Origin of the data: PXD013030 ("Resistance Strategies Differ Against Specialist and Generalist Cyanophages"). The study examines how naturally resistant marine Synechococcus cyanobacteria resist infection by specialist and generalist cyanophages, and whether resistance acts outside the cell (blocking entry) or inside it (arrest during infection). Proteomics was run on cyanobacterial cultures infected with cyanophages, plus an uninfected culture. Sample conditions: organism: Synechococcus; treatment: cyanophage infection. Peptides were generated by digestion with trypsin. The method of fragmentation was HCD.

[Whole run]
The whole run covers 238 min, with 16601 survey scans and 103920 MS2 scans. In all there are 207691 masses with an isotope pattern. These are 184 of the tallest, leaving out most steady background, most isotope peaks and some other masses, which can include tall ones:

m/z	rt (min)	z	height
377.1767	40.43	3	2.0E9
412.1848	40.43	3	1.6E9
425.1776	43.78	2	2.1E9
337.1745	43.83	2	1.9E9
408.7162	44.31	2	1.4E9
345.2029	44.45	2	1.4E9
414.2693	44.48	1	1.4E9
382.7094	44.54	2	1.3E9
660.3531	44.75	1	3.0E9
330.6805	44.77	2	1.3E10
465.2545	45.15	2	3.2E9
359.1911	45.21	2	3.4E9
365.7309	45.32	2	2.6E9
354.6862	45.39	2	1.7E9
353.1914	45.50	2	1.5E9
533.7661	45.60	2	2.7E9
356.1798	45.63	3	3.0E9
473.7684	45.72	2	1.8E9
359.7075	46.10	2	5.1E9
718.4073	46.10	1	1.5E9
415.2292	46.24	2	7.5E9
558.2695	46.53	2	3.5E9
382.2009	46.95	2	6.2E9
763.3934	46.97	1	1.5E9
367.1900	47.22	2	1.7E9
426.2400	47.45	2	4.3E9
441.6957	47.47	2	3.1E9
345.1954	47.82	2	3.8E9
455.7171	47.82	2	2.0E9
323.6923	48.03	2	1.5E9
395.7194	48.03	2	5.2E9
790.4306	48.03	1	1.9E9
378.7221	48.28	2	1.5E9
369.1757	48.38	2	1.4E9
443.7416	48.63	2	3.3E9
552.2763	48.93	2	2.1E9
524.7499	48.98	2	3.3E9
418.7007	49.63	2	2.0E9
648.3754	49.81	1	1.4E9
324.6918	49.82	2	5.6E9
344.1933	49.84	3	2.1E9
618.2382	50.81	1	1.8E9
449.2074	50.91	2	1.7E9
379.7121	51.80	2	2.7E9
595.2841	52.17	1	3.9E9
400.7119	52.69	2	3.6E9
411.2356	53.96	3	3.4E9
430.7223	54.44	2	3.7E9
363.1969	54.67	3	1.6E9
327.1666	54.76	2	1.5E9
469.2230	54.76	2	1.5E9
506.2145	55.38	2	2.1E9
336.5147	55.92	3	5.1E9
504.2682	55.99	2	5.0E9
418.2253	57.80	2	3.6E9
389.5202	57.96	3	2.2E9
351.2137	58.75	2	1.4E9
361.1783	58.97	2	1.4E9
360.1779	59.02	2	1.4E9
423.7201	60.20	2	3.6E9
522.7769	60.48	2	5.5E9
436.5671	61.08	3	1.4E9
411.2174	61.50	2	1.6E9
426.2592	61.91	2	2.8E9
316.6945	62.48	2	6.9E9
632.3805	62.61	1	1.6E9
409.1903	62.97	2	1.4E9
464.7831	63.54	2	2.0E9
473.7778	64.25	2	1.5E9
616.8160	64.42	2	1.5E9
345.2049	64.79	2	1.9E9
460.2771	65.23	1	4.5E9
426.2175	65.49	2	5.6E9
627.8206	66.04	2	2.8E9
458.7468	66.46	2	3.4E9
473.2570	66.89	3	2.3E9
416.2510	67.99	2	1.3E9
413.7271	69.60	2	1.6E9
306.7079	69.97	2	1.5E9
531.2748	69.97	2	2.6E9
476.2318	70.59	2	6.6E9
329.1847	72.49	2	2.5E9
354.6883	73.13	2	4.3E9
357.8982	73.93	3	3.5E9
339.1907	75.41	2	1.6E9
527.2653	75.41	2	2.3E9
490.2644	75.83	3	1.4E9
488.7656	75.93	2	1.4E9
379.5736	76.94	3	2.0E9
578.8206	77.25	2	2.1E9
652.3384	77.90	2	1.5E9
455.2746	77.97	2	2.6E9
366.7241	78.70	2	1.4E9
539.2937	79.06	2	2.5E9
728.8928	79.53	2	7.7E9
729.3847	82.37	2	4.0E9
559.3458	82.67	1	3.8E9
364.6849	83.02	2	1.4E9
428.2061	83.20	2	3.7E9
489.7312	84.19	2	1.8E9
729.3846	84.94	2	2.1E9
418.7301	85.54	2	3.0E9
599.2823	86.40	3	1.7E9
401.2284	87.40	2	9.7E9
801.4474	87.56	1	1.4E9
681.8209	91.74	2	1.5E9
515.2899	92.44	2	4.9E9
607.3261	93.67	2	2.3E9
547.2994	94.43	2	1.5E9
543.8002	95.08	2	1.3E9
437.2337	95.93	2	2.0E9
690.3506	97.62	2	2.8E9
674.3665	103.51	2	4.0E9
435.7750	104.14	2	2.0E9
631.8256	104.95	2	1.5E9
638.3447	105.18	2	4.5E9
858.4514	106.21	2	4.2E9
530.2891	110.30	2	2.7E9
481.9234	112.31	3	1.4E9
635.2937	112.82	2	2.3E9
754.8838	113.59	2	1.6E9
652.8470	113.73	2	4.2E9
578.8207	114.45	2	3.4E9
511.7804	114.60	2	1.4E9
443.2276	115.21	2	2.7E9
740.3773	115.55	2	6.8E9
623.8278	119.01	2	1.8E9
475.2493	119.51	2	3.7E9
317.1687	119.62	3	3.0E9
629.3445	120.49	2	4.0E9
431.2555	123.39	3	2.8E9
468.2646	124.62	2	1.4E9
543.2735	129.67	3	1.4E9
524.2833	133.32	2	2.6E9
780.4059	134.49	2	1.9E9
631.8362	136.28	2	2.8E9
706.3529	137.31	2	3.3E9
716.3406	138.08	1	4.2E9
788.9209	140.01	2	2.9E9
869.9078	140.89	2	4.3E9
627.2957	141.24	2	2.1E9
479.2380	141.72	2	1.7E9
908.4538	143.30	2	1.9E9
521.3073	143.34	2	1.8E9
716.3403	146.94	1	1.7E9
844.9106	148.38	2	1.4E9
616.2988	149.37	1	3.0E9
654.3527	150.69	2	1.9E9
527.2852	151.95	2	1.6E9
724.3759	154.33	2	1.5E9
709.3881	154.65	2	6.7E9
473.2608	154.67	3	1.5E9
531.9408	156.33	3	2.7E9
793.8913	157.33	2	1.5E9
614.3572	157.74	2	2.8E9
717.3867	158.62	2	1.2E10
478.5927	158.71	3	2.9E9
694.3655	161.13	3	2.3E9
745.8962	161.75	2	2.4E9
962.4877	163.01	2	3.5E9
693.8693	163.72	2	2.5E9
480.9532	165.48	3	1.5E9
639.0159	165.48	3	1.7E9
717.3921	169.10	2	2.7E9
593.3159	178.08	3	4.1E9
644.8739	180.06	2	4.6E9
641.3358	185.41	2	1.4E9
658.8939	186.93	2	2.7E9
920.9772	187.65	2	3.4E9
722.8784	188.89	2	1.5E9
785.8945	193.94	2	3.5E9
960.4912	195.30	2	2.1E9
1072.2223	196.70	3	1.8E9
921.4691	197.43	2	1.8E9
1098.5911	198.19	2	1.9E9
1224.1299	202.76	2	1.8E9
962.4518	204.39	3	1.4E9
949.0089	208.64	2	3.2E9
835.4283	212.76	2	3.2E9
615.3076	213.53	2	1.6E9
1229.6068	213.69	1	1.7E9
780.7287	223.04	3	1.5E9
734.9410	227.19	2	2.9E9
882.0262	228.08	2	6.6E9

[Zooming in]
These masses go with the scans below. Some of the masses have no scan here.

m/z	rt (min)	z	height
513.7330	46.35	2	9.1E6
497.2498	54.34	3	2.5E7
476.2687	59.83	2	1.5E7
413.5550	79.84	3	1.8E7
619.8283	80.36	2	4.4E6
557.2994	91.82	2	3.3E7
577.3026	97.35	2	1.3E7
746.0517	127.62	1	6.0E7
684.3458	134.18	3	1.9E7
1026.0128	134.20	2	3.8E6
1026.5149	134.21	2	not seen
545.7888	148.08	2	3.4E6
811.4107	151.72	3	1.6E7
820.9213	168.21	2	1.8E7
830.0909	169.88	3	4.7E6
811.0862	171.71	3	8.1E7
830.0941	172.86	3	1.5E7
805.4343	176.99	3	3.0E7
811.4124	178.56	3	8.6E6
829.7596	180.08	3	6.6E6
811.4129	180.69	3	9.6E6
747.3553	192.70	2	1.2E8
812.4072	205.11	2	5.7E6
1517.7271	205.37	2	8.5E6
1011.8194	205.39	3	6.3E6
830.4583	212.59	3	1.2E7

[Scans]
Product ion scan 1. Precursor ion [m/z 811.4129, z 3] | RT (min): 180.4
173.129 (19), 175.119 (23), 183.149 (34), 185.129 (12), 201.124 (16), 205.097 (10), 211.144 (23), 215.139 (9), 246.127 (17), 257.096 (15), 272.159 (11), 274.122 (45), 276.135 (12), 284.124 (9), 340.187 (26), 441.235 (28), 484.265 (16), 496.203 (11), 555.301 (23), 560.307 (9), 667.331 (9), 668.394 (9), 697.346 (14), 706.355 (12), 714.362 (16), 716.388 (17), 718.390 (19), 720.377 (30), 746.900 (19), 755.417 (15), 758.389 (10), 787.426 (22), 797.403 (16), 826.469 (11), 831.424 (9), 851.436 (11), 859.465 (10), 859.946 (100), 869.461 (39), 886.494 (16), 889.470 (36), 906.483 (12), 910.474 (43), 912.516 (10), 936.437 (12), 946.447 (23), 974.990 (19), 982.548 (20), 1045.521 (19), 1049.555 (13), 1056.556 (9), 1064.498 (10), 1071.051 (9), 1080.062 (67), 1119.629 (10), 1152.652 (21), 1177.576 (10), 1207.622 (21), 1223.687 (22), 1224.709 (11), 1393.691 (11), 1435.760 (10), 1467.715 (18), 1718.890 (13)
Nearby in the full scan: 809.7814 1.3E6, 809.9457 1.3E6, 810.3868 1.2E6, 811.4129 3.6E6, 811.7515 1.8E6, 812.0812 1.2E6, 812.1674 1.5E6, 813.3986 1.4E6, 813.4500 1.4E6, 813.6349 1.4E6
Assignment: LC(+57.02)PIETPEGPN(+0.98)AGLINSLATHAR, secure, 98%
Peak annotations: 173.129 [internal SL-CO], 175.119 [y1], 183.149 [internal PI-CO], 185.129 [internal LA], 201.124 [internal SL], 211.144 [internal PI], 246.127 [a2], 272.159 [internal SLA], 274.122 [b2], 284.124 [internal PEG], 340.187 [internal PIE], 441.235 [internal PIET], 484.265 [b4], 496.203 [internal PEGPN(+0.98)], 555.301 [y5], 667.331 [internal PIETPE], 668.394 [y6], 718.390 [y14++], 720.377 [y21+++], 746.900 [y15++], 755.417 [y7], 859.946 [y17++], 869.461 [y8], 910.474 [y18++], 974.990 [y19++], 982.548 [y9], 1071.051 [y21-H2O++], 1080.062 [y21++], 1152.652 [y11], 1223.687 [y12], 1435.760 [y14], 1718.890 [y17]

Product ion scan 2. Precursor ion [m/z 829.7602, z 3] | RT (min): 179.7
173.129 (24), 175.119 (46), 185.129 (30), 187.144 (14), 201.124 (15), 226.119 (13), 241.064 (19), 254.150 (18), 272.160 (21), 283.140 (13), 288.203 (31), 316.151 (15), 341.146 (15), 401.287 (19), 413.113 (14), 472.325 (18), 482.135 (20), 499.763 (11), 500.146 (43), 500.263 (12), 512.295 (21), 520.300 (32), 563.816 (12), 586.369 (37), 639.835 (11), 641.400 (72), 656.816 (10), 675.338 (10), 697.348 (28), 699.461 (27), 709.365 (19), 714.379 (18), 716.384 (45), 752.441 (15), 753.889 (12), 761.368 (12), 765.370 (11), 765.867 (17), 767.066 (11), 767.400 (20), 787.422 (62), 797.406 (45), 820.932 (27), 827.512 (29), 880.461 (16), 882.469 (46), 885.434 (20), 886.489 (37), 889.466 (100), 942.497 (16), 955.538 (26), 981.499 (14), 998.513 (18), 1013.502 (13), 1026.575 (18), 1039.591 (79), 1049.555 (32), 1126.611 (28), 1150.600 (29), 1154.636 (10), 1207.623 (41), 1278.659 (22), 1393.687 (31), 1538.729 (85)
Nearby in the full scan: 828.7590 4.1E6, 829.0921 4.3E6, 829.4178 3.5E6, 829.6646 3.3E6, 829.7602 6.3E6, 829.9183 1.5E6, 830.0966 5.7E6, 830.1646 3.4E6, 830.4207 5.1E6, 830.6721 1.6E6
Assignment: STPGALALVHWQQTDPAPDDLVR, uncertain, 60%
Peak annotations: 175.119 [y1], 697.348 [y6-NH3], 714.379 [y6], 767.066 [y21+++], 767.400 [y7-H2O], 882.469 [y8]

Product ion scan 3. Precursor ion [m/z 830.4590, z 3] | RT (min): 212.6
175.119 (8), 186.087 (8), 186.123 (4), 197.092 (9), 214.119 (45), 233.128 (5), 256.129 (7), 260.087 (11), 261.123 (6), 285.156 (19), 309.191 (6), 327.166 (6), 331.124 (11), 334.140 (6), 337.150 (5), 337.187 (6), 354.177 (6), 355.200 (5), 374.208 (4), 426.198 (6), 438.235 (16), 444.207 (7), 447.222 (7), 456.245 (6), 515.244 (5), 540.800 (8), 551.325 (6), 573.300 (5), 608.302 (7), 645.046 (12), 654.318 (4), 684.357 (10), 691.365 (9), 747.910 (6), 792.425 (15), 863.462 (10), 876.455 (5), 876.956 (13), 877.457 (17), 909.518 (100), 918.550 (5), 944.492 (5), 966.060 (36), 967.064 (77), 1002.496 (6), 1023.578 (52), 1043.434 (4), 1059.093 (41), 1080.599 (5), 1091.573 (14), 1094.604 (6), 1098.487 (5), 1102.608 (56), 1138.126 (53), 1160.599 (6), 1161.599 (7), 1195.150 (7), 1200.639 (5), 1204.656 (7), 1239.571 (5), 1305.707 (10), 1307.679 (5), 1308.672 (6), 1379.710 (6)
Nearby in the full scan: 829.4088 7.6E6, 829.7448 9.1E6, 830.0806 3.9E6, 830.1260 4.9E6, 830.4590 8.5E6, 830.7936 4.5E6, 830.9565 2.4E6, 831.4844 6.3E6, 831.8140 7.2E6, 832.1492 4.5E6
Assignment: VNASADLPLLLSVDRPAVFTYAR as its M+1 isotope, secure, 99%
Peak annotations: 175.119 [y1], 186.087 [internal NA], 186.123 [a2], 197.092 [b2-NH3], 214.119 [b2], 285.156 [b3], 354.177 [b4-H2O], 426.198 [b5-NH3], 540.800 [y9++], 691.365 [y12++], 747.910 [y13++], 863.462 [b9-H2O], 909.518 [y16++], 966.060 [y17++], 1023.578 [y18++], 1059.093 [y19++], 1080.599 [y9], 1102.608 [y20++], 1138.126 [y21++], 1195.150 [y22++]

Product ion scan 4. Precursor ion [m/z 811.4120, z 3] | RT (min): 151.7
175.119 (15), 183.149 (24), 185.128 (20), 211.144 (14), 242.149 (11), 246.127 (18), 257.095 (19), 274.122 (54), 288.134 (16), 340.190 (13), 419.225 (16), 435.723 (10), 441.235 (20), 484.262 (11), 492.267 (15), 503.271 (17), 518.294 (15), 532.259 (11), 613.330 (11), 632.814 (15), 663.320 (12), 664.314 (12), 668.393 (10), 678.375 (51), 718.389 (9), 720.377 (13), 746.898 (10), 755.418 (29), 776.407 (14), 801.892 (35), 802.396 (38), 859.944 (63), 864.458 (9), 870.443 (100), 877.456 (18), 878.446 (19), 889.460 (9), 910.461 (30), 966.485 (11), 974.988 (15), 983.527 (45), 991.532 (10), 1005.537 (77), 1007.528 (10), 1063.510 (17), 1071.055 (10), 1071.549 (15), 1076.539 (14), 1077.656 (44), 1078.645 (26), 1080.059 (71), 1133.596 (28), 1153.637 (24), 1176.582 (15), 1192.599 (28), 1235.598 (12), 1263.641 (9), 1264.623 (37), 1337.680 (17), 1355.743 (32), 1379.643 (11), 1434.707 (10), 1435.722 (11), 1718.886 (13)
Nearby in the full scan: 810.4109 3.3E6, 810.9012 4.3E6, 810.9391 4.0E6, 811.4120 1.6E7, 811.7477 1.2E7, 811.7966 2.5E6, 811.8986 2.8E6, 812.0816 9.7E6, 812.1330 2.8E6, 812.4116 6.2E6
The same precursor as scan 1, but 29 min earlier. A modification may sit on another residue here, which would move the fragments between the two sites. The peaks in common include that scan's y14++, y15++, y17, y17++, y18++, y19++, y21++ and y21+++.
Assignment: LC(+57.02)PIETPEGPNAGLIN(+0.98)SLATHAR, secure, 99%
Peak annotations: 175.119 [y1], 183.149 [internal PI-CO], 185.128 [internal LA], 211.144 [internal PI], 242.149 [internal AGL], 246.127 [a2], 274.122 [b2], 435.723 [y8++], 441.235 [internal PIET], 484.262 [b4], 492.267 [y9++], 718.389 [y14++], 720.377 [y21+++], 746.898 [y15++], 755.418 [y7], 859.944 [y17++], 870.443 [y8], 910.461 [y18++], 974.988 [y19++], 983.527 [y9], 1071.055 [y21-H2O++], 1071.549 [y21-NH3++], 1080.059 [y21++], 1153.637 [y11], 1718.886 [y17]

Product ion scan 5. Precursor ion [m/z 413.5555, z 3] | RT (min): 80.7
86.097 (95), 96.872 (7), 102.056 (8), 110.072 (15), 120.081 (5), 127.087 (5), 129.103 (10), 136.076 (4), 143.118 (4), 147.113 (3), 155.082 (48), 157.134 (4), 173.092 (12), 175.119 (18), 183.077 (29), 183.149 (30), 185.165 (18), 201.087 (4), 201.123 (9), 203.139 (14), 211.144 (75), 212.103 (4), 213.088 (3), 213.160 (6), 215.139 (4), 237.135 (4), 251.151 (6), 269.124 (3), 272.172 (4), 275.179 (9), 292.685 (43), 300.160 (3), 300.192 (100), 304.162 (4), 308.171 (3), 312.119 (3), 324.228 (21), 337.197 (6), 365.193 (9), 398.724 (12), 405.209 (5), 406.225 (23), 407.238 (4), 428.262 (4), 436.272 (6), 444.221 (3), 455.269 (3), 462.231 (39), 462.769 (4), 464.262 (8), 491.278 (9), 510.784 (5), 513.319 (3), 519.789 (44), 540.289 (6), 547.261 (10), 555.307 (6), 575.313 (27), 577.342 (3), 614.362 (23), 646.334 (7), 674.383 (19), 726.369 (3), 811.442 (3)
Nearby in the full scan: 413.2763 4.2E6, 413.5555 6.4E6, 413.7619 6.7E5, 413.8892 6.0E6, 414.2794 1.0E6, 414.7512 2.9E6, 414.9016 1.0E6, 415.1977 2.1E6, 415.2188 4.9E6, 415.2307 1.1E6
Assignment: EAGGLHVIGTER, secure, 99%
Peak annotations: 86.097 [Imm-L/I], 102.056 [a1], 110.072 [Imm-H], 173.092 [a2], 175.119 [y1], 183.077 [b2-H2O], 185.165 [internal VI-CO], 201.087 [b2], 213.160 [internal VI], 237.135 [internal HV], 251.151 [internal LH], 304.162 [y2], 308.171 [internal GLH], 365.193 [internal GGLH], 405.209 [y3], 406.225 [y7++], 407.238 [internal GLHV], 444.221 [y4-H2O], 462.231 [y4], 462.769 [y8++], 491.278 [y9++], 510.784 [y10-H2O++], 519.789 [y10++], 547.261 [b6-H2O], 555.307 [y11++], 575.313 [y5], 646.334 [b7-H2O], 674.383 [y6], 811.442 [y7]

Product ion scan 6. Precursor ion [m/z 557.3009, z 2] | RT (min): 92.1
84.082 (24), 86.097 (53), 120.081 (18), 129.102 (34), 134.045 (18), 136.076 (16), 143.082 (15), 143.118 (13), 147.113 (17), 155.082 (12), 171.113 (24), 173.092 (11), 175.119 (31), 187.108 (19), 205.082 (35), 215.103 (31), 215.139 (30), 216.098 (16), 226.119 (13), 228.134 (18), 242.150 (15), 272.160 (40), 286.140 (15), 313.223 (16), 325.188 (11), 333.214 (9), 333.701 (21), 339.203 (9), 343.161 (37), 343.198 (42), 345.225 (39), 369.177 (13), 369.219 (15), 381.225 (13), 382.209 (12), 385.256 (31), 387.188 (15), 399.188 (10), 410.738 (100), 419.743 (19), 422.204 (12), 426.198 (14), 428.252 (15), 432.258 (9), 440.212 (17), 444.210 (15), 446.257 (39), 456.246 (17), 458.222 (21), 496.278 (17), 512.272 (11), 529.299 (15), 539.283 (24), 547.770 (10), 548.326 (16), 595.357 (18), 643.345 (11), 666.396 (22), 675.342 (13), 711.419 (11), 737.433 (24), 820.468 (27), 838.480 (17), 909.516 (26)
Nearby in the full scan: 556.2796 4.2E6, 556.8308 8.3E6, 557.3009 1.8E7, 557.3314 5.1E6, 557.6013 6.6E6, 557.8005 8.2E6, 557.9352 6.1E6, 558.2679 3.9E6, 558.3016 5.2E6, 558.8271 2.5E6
Assignment: RVPELAATAAD, secure, 99%
Peak annotations: 86.097 [Imm-L/I], 134.045 [y1], 205.082 [y2], 325.188 [b6-NH3++], 333.701 [b6++], 369.219 [b7++], 410.738 [b8-H2O++], 419.743 [b8++], 446.257 [b9-H2O++], 595.357 [b5], 666.396 [b6], 737.433 [b7], 820.468 [b8-H2O], 838.480 [b8], 909.516 [b9]

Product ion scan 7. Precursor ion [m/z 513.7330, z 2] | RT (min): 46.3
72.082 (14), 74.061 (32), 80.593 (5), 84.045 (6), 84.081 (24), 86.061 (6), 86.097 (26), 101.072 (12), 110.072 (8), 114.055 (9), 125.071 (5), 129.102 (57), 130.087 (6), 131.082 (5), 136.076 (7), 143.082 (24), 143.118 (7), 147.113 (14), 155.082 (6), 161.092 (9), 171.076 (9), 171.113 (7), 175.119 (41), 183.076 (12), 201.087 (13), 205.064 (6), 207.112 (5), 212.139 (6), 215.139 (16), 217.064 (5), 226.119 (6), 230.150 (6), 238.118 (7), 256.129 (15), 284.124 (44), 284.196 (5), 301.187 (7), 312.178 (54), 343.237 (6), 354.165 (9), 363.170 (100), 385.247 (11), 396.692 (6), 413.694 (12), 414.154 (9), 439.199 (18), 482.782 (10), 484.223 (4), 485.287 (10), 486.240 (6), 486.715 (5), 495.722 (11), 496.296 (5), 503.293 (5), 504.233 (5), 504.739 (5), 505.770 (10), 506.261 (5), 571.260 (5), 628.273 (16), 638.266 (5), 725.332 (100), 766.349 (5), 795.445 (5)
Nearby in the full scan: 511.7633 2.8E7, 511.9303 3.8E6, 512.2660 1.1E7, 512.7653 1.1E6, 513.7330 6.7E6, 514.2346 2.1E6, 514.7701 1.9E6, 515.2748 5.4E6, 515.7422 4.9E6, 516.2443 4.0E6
Assignment: (+42.01)-ASTPGSGDHR, secure, 99%
Peak annotations: 74.061 [Imm-T], 86.061 [a1], 110.072 [Imm-H], 114.055 [b1], 155.082 [internal PG], 175.119 [y1], 183.076 [b2-H2O], 201.087 [b2], 238.118 [internal TPG-H2O], 256.129 [internal TPG], 284.124 [b3-H2O], 312.178 [y2], 354.165 [y7-H2O++], 363.170 [y7++], 413.694 [y8++], 484.223 [y4], 571.260 [y5], 725.332 [y7]

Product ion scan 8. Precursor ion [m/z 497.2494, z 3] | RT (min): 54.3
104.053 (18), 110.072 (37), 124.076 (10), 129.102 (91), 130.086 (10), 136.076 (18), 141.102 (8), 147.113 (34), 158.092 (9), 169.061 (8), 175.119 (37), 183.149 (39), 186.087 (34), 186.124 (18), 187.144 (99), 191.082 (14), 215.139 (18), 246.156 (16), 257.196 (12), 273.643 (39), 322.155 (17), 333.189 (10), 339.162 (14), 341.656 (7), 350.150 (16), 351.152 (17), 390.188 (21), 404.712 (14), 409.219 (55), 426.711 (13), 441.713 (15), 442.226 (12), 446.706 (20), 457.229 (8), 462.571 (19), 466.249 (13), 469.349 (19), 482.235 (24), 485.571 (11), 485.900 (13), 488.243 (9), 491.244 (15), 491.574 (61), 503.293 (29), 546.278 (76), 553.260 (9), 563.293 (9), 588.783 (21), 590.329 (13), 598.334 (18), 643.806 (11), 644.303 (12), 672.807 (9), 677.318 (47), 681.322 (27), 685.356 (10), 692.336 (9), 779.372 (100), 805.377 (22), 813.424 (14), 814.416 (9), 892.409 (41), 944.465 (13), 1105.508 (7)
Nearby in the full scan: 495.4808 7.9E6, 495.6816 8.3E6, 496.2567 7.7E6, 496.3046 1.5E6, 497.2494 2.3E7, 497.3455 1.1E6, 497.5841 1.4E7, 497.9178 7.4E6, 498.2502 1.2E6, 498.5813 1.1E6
Assignment: KGQANVSQMHYAR, secure, 99%
Peak annotations: 104.053 [Imm-M], 110.072 [Imm-H], 136.076 [Imm-Y], 158.092 [y1-NH3], 175.119 [y1], 186.087 [internal GQ], 186.124 [b2], 246.156 [y2], 273.643 [y4++], 339.162 [y5++], 409.219 [y3], 446.706 [y7++], 482.235 [b5-NH3], 491.244 [p-H2O+++], 491.574 [p-NH3+++], 546.278 [y4], 553.260 [y9++], 588.783 [y10++], 598.334 [b6], 643.806 [y11-H2O++], 644.303 [y11-NH3++], 672.807 [y12-NH3++], 677.318 [y5], 681.322 [y12++], 685.356 [b7], 805.377 [y6], 813.424 [b8], 892.409 [y7], 944.465 [b9]

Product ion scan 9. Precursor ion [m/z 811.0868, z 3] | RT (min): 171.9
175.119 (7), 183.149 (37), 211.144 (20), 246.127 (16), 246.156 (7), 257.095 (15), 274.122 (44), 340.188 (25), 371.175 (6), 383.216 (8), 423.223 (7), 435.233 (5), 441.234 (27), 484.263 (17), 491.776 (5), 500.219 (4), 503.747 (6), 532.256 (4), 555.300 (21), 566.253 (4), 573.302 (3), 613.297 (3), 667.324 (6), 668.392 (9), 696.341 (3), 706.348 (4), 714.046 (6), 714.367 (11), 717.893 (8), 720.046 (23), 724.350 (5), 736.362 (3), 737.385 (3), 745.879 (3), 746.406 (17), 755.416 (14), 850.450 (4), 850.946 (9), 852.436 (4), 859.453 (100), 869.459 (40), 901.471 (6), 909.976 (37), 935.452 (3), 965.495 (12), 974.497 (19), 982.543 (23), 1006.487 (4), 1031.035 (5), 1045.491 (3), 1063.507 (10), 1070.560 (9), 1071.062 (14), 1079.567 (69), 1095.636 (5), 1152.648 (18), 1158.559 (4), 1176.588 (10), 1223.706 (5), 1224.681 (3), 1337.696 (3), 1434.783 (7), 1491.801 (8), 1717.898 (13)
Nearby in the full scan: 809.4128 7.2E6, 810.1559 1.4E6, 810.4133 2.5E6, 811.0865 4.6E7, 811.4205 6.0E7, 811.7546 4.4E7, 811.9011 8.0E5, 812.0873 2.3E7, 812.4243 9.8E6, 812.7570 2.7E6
Against scan 4, the neutral mass is about 0.98 Da lighter. Recurring here: that scan's b2, b4, y1 and y7. Shifted by that mass, divided by the ion's charge: that scan's y8 to 869.459, y8++ to 435.233, y9 to 982.543, y9++ to 491.776, y11 to 1152.648.
Assignment: LC(+57.02)PIETPEGPNAGLINSLATHAR, secure, 99%
Peak annotations: 175.119 [y1], 183.149 [internal PI-CO], 211.144 [internal PI], 246.127 [a2], 246.156 [y2], 274.122 [b2], 340.188 [internal PIE], 371.175 [b3], 383.216 [y3], 435.233 [y8++], 441.234 [internal PIET], 484.263 [b4], 491.776 [y9++], 500.219 [internal C(+57.02)PIE], 555.300 [y5], 566.253 [internal PEGPNA], 613.297 [b5], 696.341 [b6-H2O], 717.893 [y14++], 720.046 [y21+++], 746.406 [y15++], 755.416 [y7], 850.450 [y17-H2O++], 850.946 [y17-NH3++], 852.436 [y8-NH3], 859.453 [y17++], 869.459 [y8], 901.471 [y18-NH3++], 909.976 [y18++], 965.495 [y19-H2O++], 974.497 [y19++], 982.543 [y9], 1031.035 [y20++], 1070.560 [y21-H2O++], 1071.062 [y21-NH3++], 1079.567 [y21++], 1095.636 [y10], 1152.648 [y11], 1434.783 [y14], 1491.801 [y15], 1717.898 [y17]

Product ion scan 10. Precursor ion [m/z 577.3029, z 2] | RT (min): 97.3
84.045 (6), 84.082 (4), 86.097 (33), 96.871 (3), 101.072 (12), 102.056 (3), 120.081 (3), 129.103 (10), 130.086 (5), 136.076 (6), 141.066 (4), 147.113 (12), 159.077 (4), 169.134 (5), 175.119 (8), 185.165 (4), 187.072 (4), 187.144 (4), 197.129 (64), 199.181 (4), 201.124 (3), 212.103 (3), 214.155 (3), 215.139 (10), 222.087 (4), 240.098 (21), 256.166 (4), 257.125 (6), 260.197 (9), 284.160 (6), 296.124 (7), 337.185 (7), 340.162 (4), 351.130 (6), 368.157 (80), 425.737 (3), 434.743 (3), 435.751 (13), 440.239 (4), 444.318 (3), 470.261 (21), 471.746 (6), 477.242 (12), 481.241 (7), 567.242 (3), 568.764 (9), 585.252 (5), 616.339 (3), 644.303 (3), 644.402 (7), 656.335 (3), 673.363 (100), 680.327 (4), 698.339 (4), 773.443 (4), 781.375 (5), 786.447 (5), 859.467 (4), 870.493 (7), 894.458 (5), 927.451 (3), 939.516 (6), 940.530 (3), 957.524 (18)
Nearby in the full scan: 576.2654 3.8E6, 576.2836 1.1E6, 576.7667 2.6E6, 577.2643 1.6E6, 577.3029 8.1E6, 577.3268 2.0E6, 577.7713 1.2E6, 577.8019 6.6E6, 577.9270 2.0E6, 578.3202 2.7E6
Assignment: (-17.03)-QQQLPVSTNR, secure, 99%
Peak annotations: 84.045 [a1], 86.097 [Imm-L/I], 101.072 [Imm-Q], 169.134 [internal PV-CO], 175.119 [y1], 197.129 [internal PV], 212.103 [a2], 222.087 [b2-H2O], 240.098 [b2], 257.125 [internal QQ], 284.160 [internal PVS], 337.185 [y6++], 340.162 [a3], 351.130 [b3-NH3], 368.157 [b3], 477.242 [y4], 481.241 [b4], 656.335 [y6-NH3], 673.363 [y6], 786.447 [y7]

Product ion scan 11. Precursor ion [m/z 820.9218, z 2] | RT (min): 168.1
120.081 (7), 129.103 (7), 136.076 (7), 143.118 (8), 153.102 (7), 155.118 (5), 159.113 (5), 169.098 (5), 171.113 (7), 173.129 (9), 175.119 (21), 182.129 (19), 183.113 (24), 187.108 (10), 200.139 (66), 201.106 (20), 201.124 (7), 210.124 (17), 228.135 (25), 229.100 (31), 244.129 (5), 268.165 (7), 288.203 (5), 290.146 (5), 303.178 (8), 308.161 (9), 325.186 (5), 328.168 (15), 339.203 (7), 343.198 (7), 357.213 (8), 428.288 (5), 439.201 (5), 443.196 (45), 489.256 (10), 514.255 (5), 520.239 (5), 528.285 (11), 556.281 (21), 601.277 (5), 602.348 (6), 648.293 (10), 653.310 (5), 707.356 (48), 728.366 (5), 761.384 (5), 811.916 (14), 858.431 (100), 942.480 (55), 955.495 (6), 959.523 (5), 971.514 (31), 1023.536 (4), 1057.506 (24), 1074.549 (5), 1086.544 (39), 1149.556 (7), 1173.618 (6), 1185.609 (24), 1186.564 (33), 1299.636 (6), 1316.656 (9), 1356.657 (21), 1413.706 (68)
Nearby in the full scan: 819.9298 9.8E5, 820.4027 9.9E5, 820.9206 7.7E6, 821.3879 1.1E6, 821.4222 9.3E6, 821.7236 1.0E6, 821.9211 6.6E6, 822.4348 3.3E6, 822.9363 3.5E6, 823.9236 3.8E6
Assignment: QVPMVDLPLGATEDR, secure, 99%
Peak annotations: 143.118 [internal LG-CO], 171.113 [internal LG], 175.119 [y1], 200.139 [a2], 201.106 [internal PM-CO], 210.124 [b2-H2O], 228.135 [b2], 229.100 [internal PM], 268.165 [internal PLG], 290.146 [y2], 308.161 [b3-NH3], 325.186 [b3], 328.168 [internal VPM], 339.203 [internal PLGA], 343.198 [internal LGAT], 439.201 [b4-NH3], 443.196 [internal PMVD], 520.239 [y4], 556.281 [internal PMVDL], 648.293 [y6], 707.356 [y13++], 761.384 [y7], 811.916 [p-H2O++], 858.431 [y8], 971.514 [y9], 1086.544 [y10], 1185.609 [y11], 1299.636 [y12-NH3], 1316.656 [y12], 1413.706 [y13]

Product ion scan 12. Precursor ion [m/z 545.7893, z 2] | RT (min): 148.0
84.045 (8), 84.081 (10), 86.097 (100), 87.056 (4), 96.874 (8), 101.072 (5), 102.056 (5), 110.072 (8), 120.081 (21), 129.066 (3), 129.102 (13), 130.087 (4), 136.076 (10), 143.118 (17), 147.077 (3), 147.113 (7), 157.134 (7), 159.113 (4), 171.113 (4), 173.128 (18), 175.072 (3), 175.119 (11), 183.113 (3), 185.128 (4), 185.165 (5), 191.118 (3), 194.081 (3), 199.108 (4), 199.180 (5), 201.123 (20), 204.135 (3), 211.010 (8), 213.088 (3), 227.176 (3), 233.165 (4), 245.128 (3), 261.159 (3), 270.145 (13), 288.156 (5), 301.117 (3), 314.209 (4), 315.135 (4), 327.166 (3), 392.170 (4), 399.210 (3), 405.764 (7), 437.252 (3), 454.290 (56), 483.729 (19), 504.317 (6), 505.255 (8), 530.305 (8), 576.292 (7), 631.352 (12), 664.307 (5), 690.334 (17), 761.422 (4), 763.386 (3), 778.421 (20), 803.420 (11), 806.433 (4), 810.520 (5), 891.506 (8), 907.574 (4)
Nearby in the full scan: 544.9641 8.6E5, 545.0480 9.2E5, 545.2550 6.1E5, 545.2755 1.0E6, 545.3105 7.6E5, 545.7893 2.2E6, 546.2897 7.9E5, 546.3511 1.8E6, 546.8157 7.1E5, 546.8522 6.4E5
Assignment: SSLLNALC(+57.02)GR, secure, 99%
Peak annotations: 86.097 [Imm-L/I], 87.056 [Imm-N], 147.077 [a2], 175.072 [b2], 175.119 [y1], 270.145 [b3-H2O], 288.156 [b3], 392.170 [y3], 505.255 [y4], 576.292 [y5], 690.334 [y6], 803.420 [y7]
Further peaks fit a co-eluting peptide: SLIFTGIANR, 2+, precursor 546.31. Ions: 201.123 [b2], 314.209 [b3], 530.305 [y5], 631.352 [y6], 778.421 [y7], 891.506 [y8]

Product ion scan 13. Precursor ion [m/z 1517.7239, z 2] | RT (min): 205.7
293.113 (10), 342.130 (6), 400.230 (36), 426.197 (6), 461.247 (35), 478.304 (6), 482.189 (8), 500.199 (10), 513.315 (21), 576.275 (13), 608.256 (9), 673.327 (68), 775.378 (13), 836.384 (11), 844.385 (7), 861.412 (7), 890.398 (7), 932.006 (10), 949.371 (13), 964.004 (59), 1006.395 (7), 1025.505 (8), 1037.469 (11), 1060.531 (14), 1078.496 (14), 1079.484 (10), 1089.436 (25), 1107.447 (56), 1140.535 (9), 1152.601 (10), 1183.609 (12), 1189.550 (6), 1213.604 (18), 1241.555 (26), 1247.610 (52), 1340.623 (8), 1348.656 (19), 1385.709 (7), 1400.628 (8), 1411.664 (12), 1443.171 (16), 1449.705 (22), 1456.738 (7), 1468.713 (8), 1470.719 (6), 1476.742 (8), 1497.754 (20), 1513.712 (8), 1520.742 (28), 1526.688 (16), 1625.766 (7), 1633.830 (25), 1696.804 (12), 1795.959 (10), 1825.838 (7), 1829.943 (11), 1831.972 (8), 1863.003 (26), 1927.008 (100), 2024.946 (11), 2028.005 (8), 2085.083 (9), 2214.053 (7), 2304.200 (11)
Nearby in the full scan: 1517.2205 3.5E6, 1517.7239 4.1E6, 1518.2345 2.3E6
Assignment: YELSDPDEGTPPVLATTPIFDM(+15.99)DLPQR as its M+1 isotope, secure, 99%
Peak annotations: 293.113 [b2], 342.130 [internal PDE], 400.230 [y3], 478.304 [internal PPVLA], 500.199 [internal PDEGT], 513.315 [y4], 608.256 [b5], 775.378 [y6], 890.398 [y7], 932.006 [y17-CH4SO++], 949.371 [b8], 964.004 [y17++], 1006.395 [b9], 1037.469 [y8], 1089.436 [b10-H2O], 1107.447 [b10], 1183.609 [y10-CH4SO], 1213.604 [y22++], 1247.610 [y10], 1348.656 [y11], 1385.709 [y12-CH4SO], 1400.628 [b13], 1449.705 [y12], 1456.738 [y13-CH4SO], 1513.712 [b14], 1520.742 [y13], 1633.830 [y14], 1829.943 [y16], 1863.003 [y17-CH4SO], 1927.008 [y17], 2085.083 [y19]

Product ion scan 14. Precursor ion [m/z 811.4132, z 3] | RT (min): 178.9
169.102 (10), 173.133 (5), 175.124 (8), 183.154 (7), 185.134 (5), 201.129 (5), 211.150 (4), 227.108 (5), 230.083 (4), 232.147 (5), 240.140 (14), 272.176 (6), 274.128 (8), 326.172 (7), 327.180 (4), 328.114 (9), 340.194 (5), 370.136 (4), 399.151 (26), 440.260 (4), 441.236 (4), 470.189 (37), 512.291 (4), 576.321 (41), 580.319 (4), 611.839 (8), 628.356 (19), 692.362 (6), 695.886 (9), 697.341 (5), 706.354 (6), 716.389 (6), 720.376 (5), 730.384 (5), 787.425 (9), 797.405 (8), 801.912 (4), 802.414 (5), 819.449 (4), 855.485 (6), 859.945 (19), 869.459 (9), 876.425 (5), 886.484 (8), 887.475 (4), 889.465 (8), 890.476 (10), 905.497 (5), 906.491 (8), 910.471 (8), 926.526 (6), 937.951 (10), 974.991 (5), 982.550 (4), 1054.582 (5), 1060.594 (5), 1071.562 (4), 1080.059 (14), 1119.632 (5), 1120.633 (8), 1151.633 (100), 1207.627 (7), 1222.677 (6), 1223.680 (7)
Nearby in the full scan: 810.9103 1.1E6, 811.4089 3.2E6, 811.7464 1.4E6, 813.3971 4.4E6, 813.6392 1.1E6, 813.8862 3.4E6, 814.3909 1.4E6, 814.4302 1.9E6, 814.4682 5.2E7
Same precursor as scan 1. Recurring here: scan 1's y8, y9, y12, y17++, y18++, y19++, y21++ and y21+++.
Assignment: LC(+57.02)PIETPEGPN(+0.98)AGLINSLATHAR, probable, 85%
Peak annotations: 720.376 [y21+++], 802.414 [y16-H2O++], 859.945 [y17++], 869.459 [y8], 910.471 [y18++], 974.991 [y19++], 982.550 [y9], 1080.059 [y21++], 1223.680 [y12]

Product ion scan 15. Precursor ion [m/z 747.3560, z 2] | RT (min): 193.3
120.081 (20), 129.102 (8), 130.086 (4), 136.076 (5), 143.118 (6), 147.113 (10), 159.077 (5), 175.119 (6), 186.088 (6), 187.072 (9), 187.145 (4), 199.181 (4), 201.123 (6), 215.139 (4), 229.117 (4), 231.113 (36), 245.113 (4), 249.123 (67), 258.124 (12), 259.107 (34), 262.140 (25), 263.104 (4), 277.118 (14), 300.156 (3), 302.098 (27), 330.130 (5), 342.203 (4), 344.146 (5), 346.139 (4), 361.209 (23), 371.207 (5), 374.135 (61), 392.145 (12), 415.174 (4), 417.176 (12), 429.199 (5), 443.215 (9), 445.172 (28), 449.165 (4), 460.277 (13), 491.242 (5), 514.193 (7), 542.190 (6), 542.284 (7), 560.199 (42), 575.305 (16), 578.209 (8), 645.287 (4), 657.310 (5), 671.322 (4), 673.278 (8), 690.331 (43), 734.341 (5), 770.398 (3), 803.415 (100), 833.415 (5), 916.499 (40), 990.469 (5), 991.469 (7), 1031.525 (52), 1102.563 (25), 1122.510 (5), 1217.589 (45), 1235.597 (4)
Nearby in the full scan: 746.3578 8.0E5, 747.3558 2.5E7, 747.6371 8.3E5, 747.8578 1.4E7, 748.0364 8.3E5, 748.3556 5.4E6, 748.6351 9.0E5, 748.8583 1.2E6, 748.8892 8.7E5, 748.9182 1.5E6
Assignment: not identified

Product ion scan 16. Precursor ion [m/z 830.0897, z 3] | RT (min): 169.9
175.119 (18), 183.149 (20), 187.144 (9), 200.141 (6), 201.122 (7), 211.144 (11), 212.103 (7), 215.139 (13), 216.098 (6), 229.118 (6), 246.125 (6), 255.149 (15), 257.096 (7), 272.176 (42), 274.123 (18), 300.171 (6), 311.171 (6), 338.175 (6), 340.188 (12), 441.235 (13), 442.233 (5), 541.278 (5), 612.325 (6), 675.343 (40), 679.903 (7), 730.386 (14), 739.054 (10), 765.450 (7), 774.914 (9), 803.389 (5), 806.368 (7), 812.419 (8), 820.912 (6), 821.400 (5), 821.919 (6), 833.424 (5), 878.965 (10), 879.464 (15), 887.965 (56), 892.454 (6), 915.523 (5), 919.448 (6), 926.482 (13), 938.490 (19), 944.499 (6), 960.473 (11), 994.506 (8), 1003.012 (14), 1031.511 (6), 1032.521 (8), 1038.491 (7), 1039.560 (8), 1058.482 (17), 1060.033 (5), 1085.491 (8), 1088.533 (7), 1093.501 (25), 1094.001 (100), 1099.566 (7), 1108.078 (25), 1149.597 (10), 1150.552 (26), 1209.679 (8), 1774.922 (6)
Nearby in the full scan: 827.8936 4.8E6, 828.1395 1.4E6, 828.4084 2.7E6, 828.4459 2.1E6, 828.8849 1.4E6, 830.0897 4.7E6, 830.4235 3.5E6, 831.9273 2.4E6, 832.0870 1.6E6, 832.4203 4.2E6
Against scan 9, this peptide measures about 57.01 Da heavier. Shared peaks include scan 9's b2 and y1. Shifted by that mass, divided by the ion's charge: that scan's y8 to 926.482, y9 to 1039.560, y11 to 1209.679, y15++ to 774.914, y17 to 1774.922.
Assignment: LC(+57.02)PIETPEGPNAGLINSLATH(+57.02)AR, favoured, 70%
Peak annotations: 175.119 [y1], 246.125 [a2], 274.123 [b2], 340.188 [internal PIE], 441.235 [internal PIET], 541.278 [y4], 612.325 [y5], 739.054 [y21+++], 774.914 [y15++], 878.965 [y17-H2O++], 879.464 [y17-NH3++], 887.965 [y17++], 926.482 [y8], 938.490 [y18++], 994.506 [y19-NH3++], 1003.012 [y19++], 1039.560 [y9], 1099.566 [y21-NH3++], 1108.078 [y21++], 1209.679 [y11], 1774.922 [y17]

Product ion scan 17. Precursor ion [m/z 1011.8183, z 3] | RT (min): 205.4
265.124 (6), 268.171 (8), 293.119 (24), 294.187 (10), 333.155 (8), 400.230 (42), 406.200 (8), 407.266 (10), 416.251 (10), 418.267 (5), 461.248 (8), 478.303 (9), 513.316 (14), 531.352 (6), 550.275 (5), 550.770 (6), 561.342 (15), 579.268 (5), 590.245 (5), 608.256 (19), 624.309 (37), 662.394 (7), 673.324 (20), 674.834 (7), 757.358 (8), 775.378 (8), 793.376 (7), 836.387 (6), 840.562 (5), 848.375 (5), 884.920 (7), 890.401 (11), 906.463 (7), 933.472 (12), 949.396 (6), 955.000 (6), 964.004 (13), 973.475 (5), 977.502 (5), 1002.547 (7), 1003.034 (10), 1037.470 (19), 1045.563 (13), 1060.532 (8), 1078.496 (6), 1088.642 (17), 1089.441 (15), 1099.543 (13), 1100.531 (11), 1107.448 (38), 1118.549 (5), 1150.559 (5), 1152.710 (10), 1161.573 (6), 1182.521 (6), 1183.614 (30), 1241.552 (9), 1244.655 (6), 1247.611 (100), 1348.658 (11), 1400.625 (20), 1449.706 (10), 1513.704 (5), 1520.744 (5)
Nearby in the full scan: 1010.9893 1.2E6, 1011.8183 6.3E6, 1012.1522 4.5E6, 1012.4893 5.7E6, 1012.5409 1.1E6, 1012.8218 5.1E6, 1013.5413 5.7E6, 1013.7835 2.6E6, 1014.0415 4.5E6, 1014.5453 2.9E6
Assignment: YELSDPDEGTPPVLATTPIFDM(+15.99)DLPQR, secure, 99%
Peak annotations: 400.230 [y3], 406.200 [b3], 407.266 [internal PPVL], 478.303 [internal PPVLA], 513.316 [y4], 590.245 [b5-H2O], 608.256 [b5], 624.309 [y10++], 674.834 [y11++], 775.378 [y6], 890.401 [y7], 955.000 [y17-H2O++], 964.004 [y17++], 973.475 [y8-CH4SO], 1037.470 [y8], 1089.441 [b10-H2O], 1107.448 [b10], 1150.559 [y9], 1183.614 [y10-CH4SO], 1247.611 [y10], 1348.658 [y11], 1400.625 [b13], 1449.706 [y12], 1513.704 [b14], 1520.744 [y13]

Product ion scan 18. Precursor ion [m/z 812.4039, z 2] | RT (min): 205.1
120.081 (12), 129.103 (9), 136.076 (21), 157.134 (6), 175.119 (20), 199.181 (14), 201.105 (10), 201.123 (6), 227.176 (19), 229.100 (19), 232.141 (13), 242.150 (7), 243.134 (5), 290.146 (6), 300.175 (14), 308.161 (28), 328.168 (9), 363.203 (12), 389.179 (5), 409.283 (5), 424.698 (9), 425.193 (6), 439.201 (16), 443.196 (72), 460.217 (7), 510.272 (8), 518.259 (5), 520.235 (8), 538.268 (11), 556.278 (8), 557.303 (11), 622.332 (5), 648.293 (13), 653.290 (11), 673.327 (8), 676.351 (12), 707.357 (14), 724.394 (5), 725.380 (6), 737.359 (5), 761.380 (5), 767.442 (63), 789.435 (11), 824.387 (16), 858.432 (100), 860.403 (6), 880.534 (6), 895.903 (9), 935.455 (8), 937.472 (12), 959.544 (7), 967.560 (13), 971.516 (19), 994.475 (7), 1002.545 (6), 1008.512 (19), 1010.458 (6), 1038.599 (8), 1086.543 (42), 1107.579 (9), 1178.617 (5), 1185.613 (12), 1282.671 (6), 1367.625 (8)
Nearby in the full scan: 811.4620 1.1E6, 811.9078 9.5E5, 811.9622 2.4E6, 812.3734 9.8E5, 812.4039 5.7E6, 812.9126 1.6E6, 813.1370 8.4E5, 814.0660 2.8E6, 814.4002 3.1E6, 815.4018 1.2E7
Compared with scan 11, this peptide measures about 17.04 Da lighter. The peaks in common include that scan's y4, y6, y7, y8, y9, y10, y11 and y13++.
Assignment: (-17.03)-QVPMVDLPLGATEDR, secure, 99%
Peak annotations: 175.119 [y1], 242.150 [internal LGA], 290.146 [y2], 308.161 [b3], 328.168 [internal VPM], 439.201 [b4], 443.196 [internal PMVD], 510.272 [a5], 520.235 [y4], 538.268 [b5], 556.278 [internal PMVDL], 648.293 [y6], 653.290 [b6], 707.357 [y13++], 761.380 [y7], 858.432 [y8], 971.516 [y9], 1086.543 [y10], 1185.613 [y11]
Further peaks fit a co-eluting peptide: LLLDEASIPLPLDGR, 2+, precursor 811.46. Ions: 227.176 [b2], 232.141 [y2], 557.303 [y5], 767.442 [y7], 967.560 [y9], 1038.599 [y10], 1282.671 [y12]

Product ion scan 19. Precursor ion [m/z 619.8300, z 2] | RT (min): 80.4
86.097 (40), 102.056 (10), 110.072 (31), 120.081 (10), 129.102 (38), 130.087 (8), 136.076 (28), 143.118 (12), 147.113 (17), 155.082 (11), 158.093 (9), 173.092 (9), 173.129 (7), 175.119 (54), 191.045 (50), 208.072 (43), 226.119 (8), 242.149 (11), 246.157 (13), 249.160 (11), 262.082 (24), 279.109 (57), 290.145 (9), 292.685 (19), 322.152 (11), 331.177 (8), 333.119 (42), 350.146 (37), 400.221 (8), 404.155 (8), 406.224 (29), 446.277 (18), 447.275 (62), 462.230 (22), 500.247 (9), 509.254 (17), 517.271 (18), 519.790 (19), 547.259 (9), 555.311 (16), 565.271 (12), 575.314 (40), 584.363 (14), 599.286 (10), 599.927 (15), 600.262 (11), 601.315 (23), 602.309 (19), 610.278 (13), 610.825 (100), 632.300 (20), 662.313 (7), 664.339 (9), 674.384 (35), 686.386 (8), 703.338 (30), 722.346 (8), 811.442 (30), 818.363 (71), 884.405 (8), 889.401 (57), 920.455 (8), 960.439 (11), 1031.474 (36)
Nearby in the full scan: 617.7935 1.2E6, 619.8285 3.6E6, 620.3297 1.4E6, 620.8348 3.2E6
Same neutral mass as scan 5, in a different charge state and at about the same time. Recurring here: that scan's y1, y4, y5, y6, y7, y7++, y10++ and y11++.
Assignment: EAGGLHVIGTER, secure, 99%
Peak annotations: 86.097 [Imm-L/I], 102.056 [a1], 110.072 [Imm-H], 158.093 [y1-NH3], 173.092 [a2], 175.119 [y1], 406.224 [y7++], 462.230 [y4], 519.790 [y10++], 547.259 [b6-H2O], 555.311 [y11++], 565.271 [b6], 575.314 [y5], 610.825 [p-H2O++], 664.339 [b7], 674.384 [y6], 811.442 [y7]

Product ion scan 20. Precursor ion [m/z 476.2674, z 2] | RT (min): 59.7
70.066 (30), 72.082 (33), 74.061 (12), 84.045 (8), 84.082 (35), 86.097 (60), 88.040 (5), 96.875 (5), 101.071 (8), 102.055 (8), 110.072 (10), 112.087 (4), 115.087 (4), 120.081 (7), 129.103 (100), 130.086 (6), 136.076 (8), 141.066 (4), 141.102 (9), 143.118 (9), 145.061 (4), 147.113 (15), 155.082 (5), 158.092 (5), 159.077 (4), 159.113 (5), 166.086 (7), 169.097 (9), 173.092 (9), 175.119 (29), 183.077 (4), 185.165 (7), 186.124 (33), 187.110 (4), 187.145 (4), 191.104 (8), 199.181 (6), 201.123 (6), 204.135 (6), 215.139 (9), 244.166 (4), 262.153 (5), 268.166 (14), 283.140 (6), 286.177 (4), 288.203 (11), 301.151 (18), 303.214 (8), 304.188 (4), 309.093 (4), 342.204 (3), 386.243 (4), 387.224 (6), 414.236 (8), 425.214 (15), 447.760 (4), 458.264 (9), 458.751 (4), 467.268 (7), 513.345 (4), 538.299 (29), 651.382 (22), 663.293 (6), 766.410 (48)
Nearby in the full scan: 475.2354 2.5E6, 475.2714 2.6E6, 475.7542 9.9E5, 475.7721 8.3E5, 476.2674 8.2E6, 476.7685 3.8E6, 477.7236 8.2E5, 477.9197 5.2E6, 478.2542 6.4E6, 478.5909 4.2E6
Assignment: GKDIIYSR, secure, 99%
Peak annotations: 84.082 [Imm-K-NH3], 86.097 [Imm-L/I], 88.040 [Imm-D], 112.087 [Imm-R-NH3], 136.076 [Imm-Y], 158.092 [y1-NH3], 169.097 [b2-NH3], 175.119 [y1], 186.124 [b2], 262.153 [y2], 283.140 [b3-H2O], 301.151 [b3], 342.204 [internal DII], 386.243 [a4], 414.236 [b4], 425.214 [y3], 447.760 [y7++], 538.299 [y4], 651.382 [y5], 766.410 [y6]

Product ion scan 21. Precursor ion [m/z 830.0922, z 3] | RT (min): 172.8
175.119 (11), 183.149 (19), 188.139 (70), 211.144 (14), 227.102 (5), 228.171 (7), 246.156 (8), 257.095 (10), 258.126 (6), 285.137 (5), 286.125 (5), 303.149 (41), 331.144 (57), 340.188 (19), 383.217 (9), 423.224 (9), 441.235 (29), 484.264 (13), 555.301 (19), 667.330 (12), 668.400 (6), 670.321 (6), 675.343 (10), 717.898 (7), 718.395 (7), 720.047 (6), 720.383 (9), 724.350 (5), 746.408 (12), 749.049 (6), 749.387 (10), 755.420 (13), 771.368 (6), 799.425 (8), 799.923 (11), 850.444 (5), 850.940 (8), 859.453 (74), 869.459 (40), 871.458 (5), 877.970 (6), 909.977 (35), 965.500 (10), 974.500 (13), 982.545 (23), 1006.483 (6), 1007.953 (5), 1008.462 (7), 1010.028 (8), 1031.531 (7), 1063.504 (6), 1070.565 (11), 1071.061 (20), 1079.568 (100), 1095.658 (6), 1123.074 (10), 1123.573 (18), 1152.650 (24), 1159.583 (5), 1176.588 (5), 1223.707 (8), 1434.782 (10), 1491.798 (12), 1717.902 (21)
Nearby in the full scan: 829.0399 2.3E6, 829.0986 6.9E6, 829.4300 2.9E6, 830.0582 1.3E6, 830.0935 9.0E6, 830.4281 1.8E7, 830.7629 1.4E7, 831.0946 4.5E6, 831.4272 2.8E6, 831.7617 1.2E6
Compared with scan 9, this peptide measures about 57.02 Da heavier. Recurring here: scan 9's y15, y15++, y17, y17++, y18++, y19++, y21++ and y21+++. Shifted by that mass: that scan's b2 to 331.144, b5 to 670.321.
Assignment: (+57.02)-LC(+57.02)PIETPEGPNAGLINSLATHAR, favoured, 75%
Peak annotations: 175.119 [y1], 183.149 [internal PI-CO], 211.144 [internal PI], 227.102 [internal PE], 246.156 [y2], 303.149 [a2], 331.144 [b2], 340.188 [internal PIE], 383.217 [y3], 441.235 [internal PIET], 484.264 [y4], 555.301 [y5], 667.330 [internal PIETPE], 670.321 [b5], 717.898 [y14++], 718.395 [y14++ iso1], 720.047 [y21+++], 720.383 [y21+++ iso1], 746.408 [y15++], 755.420 [y7], 771.368 [b6], 850.444 [y17-H2O++], 850.940 [y17-NH3++], 859.453 [y17++], 869.459 [y8], 909.977 [y18++], 974.500 [y19++], 982.545 [y9], 1070.565 [y21-H2O++], 1071.061 [y21-NH3++], 1079.568 [y21++], 1152.650 [y11], 1159.583 [y22++], 1434.782 [y14], 1491.798 [y15], 1717.902 [y17]

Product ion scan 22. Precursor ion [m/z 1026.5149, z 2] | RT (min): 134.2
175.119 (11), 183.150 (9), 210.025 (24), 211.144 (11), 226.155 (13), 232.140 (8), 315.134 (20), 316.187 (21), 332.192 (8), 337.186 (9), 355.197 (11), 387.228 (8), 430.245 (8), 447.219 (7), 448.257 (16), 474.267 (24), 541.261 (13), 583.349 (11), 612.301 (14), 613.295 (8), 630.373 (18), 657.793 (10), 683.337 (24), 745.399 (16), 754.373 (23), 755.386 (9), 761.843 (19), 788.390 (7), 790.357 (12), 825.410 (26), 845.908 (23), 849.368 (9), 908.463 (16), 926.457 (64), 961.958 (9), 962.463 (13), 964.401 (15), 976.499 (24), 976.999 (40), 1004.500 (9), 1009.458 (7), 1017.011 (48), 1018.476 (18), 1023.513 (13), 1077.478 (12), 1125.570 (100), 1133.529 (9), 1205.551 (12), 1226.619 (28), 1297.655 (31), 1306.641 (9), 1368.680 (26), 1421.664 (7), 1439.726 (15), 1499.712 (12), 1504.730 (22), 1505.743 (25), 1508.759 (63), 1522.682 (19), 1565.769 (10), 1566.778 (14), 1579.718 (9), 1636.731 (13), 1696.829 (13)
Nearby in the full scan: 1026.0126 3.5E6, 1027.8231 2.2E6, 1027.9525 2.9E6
Assignment: KPEGEAAAATPPADDLVWGR as its M+1 isotope, secure, 99%
Peak annotations: 175.119 [y1], 226.155 [b2], 232.140 [y2], 337.186 [b3-H2O], 355.197 [b3], 541.261 [b5], 612.301 [b6], 630.373 [y5], 683.337 [b7], 745.399 [y6], 754.373 [b8], 825.410 [b9], 926.457 [b10], 961.958 [y19++], 962.463 [y19++ iso1], 1017.011 [p-H2O++], 1023.513 [b11], 1125.570 [y10], 1226.619 [y11], 1297.655 [y12], 1368.680 [y13], 1421.664 [b15], 1439.726 [y14], 1696.829 [y17]

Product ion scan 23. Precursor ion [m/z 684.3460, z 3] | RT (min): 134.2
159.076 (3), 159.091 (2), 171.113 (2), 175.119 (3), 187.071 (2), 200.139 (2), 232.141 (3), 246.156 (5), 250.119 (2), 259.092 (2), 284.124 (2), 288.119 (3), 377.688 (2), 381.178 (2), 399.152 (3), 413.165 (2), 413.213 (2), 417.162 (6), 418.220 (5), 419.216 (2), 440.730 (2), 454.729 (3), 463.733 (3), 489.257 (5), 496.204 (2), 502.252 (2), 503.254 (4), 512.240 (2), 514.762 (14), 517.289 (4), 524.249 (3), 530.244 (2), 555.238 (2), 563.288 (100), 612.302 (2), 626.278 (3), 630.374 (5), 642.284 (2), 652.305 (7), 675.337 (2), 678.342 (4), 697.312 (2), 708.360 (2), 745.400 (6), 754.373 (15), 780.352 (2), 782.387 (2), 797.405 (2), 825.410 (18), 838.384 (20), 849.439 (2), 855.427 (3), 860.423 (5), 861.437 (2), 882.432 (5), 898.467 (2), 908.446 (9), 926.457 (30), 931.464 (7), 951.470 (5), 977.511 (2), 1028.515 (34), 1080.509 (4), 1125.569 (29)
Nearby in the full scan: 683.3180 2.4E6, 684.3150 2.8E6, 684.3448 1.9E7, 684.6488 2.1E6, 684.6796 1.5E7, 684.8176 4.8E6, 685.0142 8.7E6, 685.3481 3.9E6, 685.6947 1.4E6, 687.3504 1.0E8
Assignment: KPEGEAAAATPPADDLVWGR, secure, 99%
Peak annotations: 159.076 [internal EG-CO], 159.091 [Imm-W], 175.119 [y1], 187.071 [internal EG], 232.141 [y2], 284.124 [internal PEG], 377.688 [b8++], 381.178 [internal PPAD], 399.152 [internal PADD], 413.165 [internal PEGE], 413.213 [b9++], 418.220 [y3], 454.729 [b10-H2O++], 463.733 [b10++], 496.204 [internal PPADD], 503.254 [b11-H2O++], 514.762 [y9++], 517.289 [y4], 555.238 [internal PEGEAA], 563.288 [y10++], 612.302 [b6], 630.374 [y5], 678.342 [p-H2O+++], 745.400 [y6], 754.373 [b8], 825.410 [b9], 860.423 [y7], 898.467 [a10], 908.446 [b10-H2O], 926.457 [b10], 931.464 [y8], 1028.515 [y9], 1125.569 [y10]

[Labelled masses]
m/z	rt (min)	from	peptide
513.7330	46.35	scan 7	(+42.01)-ASTPGSGDHR
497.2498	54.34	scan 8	KGQANVSQMHYAR
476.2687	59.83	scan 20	GKDIIYSR
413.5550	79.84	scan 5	EAGGLHVIGTER
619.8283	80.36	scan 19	EAGGLHVIGTER
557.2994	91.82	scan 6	RVPELAATAAD
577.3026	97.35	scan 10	(-17.03)-QQQLPVSTNR
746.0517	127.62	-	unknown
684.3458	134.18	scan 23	KPEGEAAAATPPADDLVWGR
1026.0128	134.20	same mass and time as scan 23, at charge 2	KPEGEAAAATPPADDLVWGR
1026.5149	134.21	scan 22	KPEGEAAAATPPADDLVWGR as its M+1 isotope
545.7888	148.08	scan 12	SSLLNALC(+57.02)GR
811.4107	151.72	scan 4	LC(+57.02)PIETPEGPNAGLIN(+0.98)SLATHAR
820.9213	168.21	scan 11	QVPMVDLPLGATEDR
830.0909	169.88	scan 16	LC(+57.02)PIETPEGPNAGLINSLATH(+57.02)AR (uncertain)
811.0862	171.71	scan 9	LC(+57.02)PIETPEGPNAGLINSLATHAR
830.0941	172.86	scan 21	(+57.02)-LC(+57.02)PIETPEGPNAGLINSLATHAR (uncertain)
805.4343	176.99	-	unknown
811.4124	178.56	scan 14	LC(+57.02)PIETPEGPN(+0.98)AGLINSLATHAR
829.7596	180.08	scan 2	STPGALALVHWQQTDPAPDDLVR (uncertain)
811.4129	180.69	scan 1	LC(+57.02)PIETPEGPN(+0.98)AGLINSLATHAR
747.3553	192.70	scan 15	unknown
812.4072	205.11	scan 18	(-17.03)-QVPMVDLPLGATEDR
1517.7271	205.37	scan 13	YELSDPDEGTPPVLATTPIFDM(+15.99)DLPQR as its M+1 isotope
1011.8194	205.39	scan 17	YELSDPDEGTPPVLATTPIFDM(+15.99)DLPQR
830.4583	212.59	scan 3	VNASADLPLLLSVDRPAVFTYAR as its M+1 isotope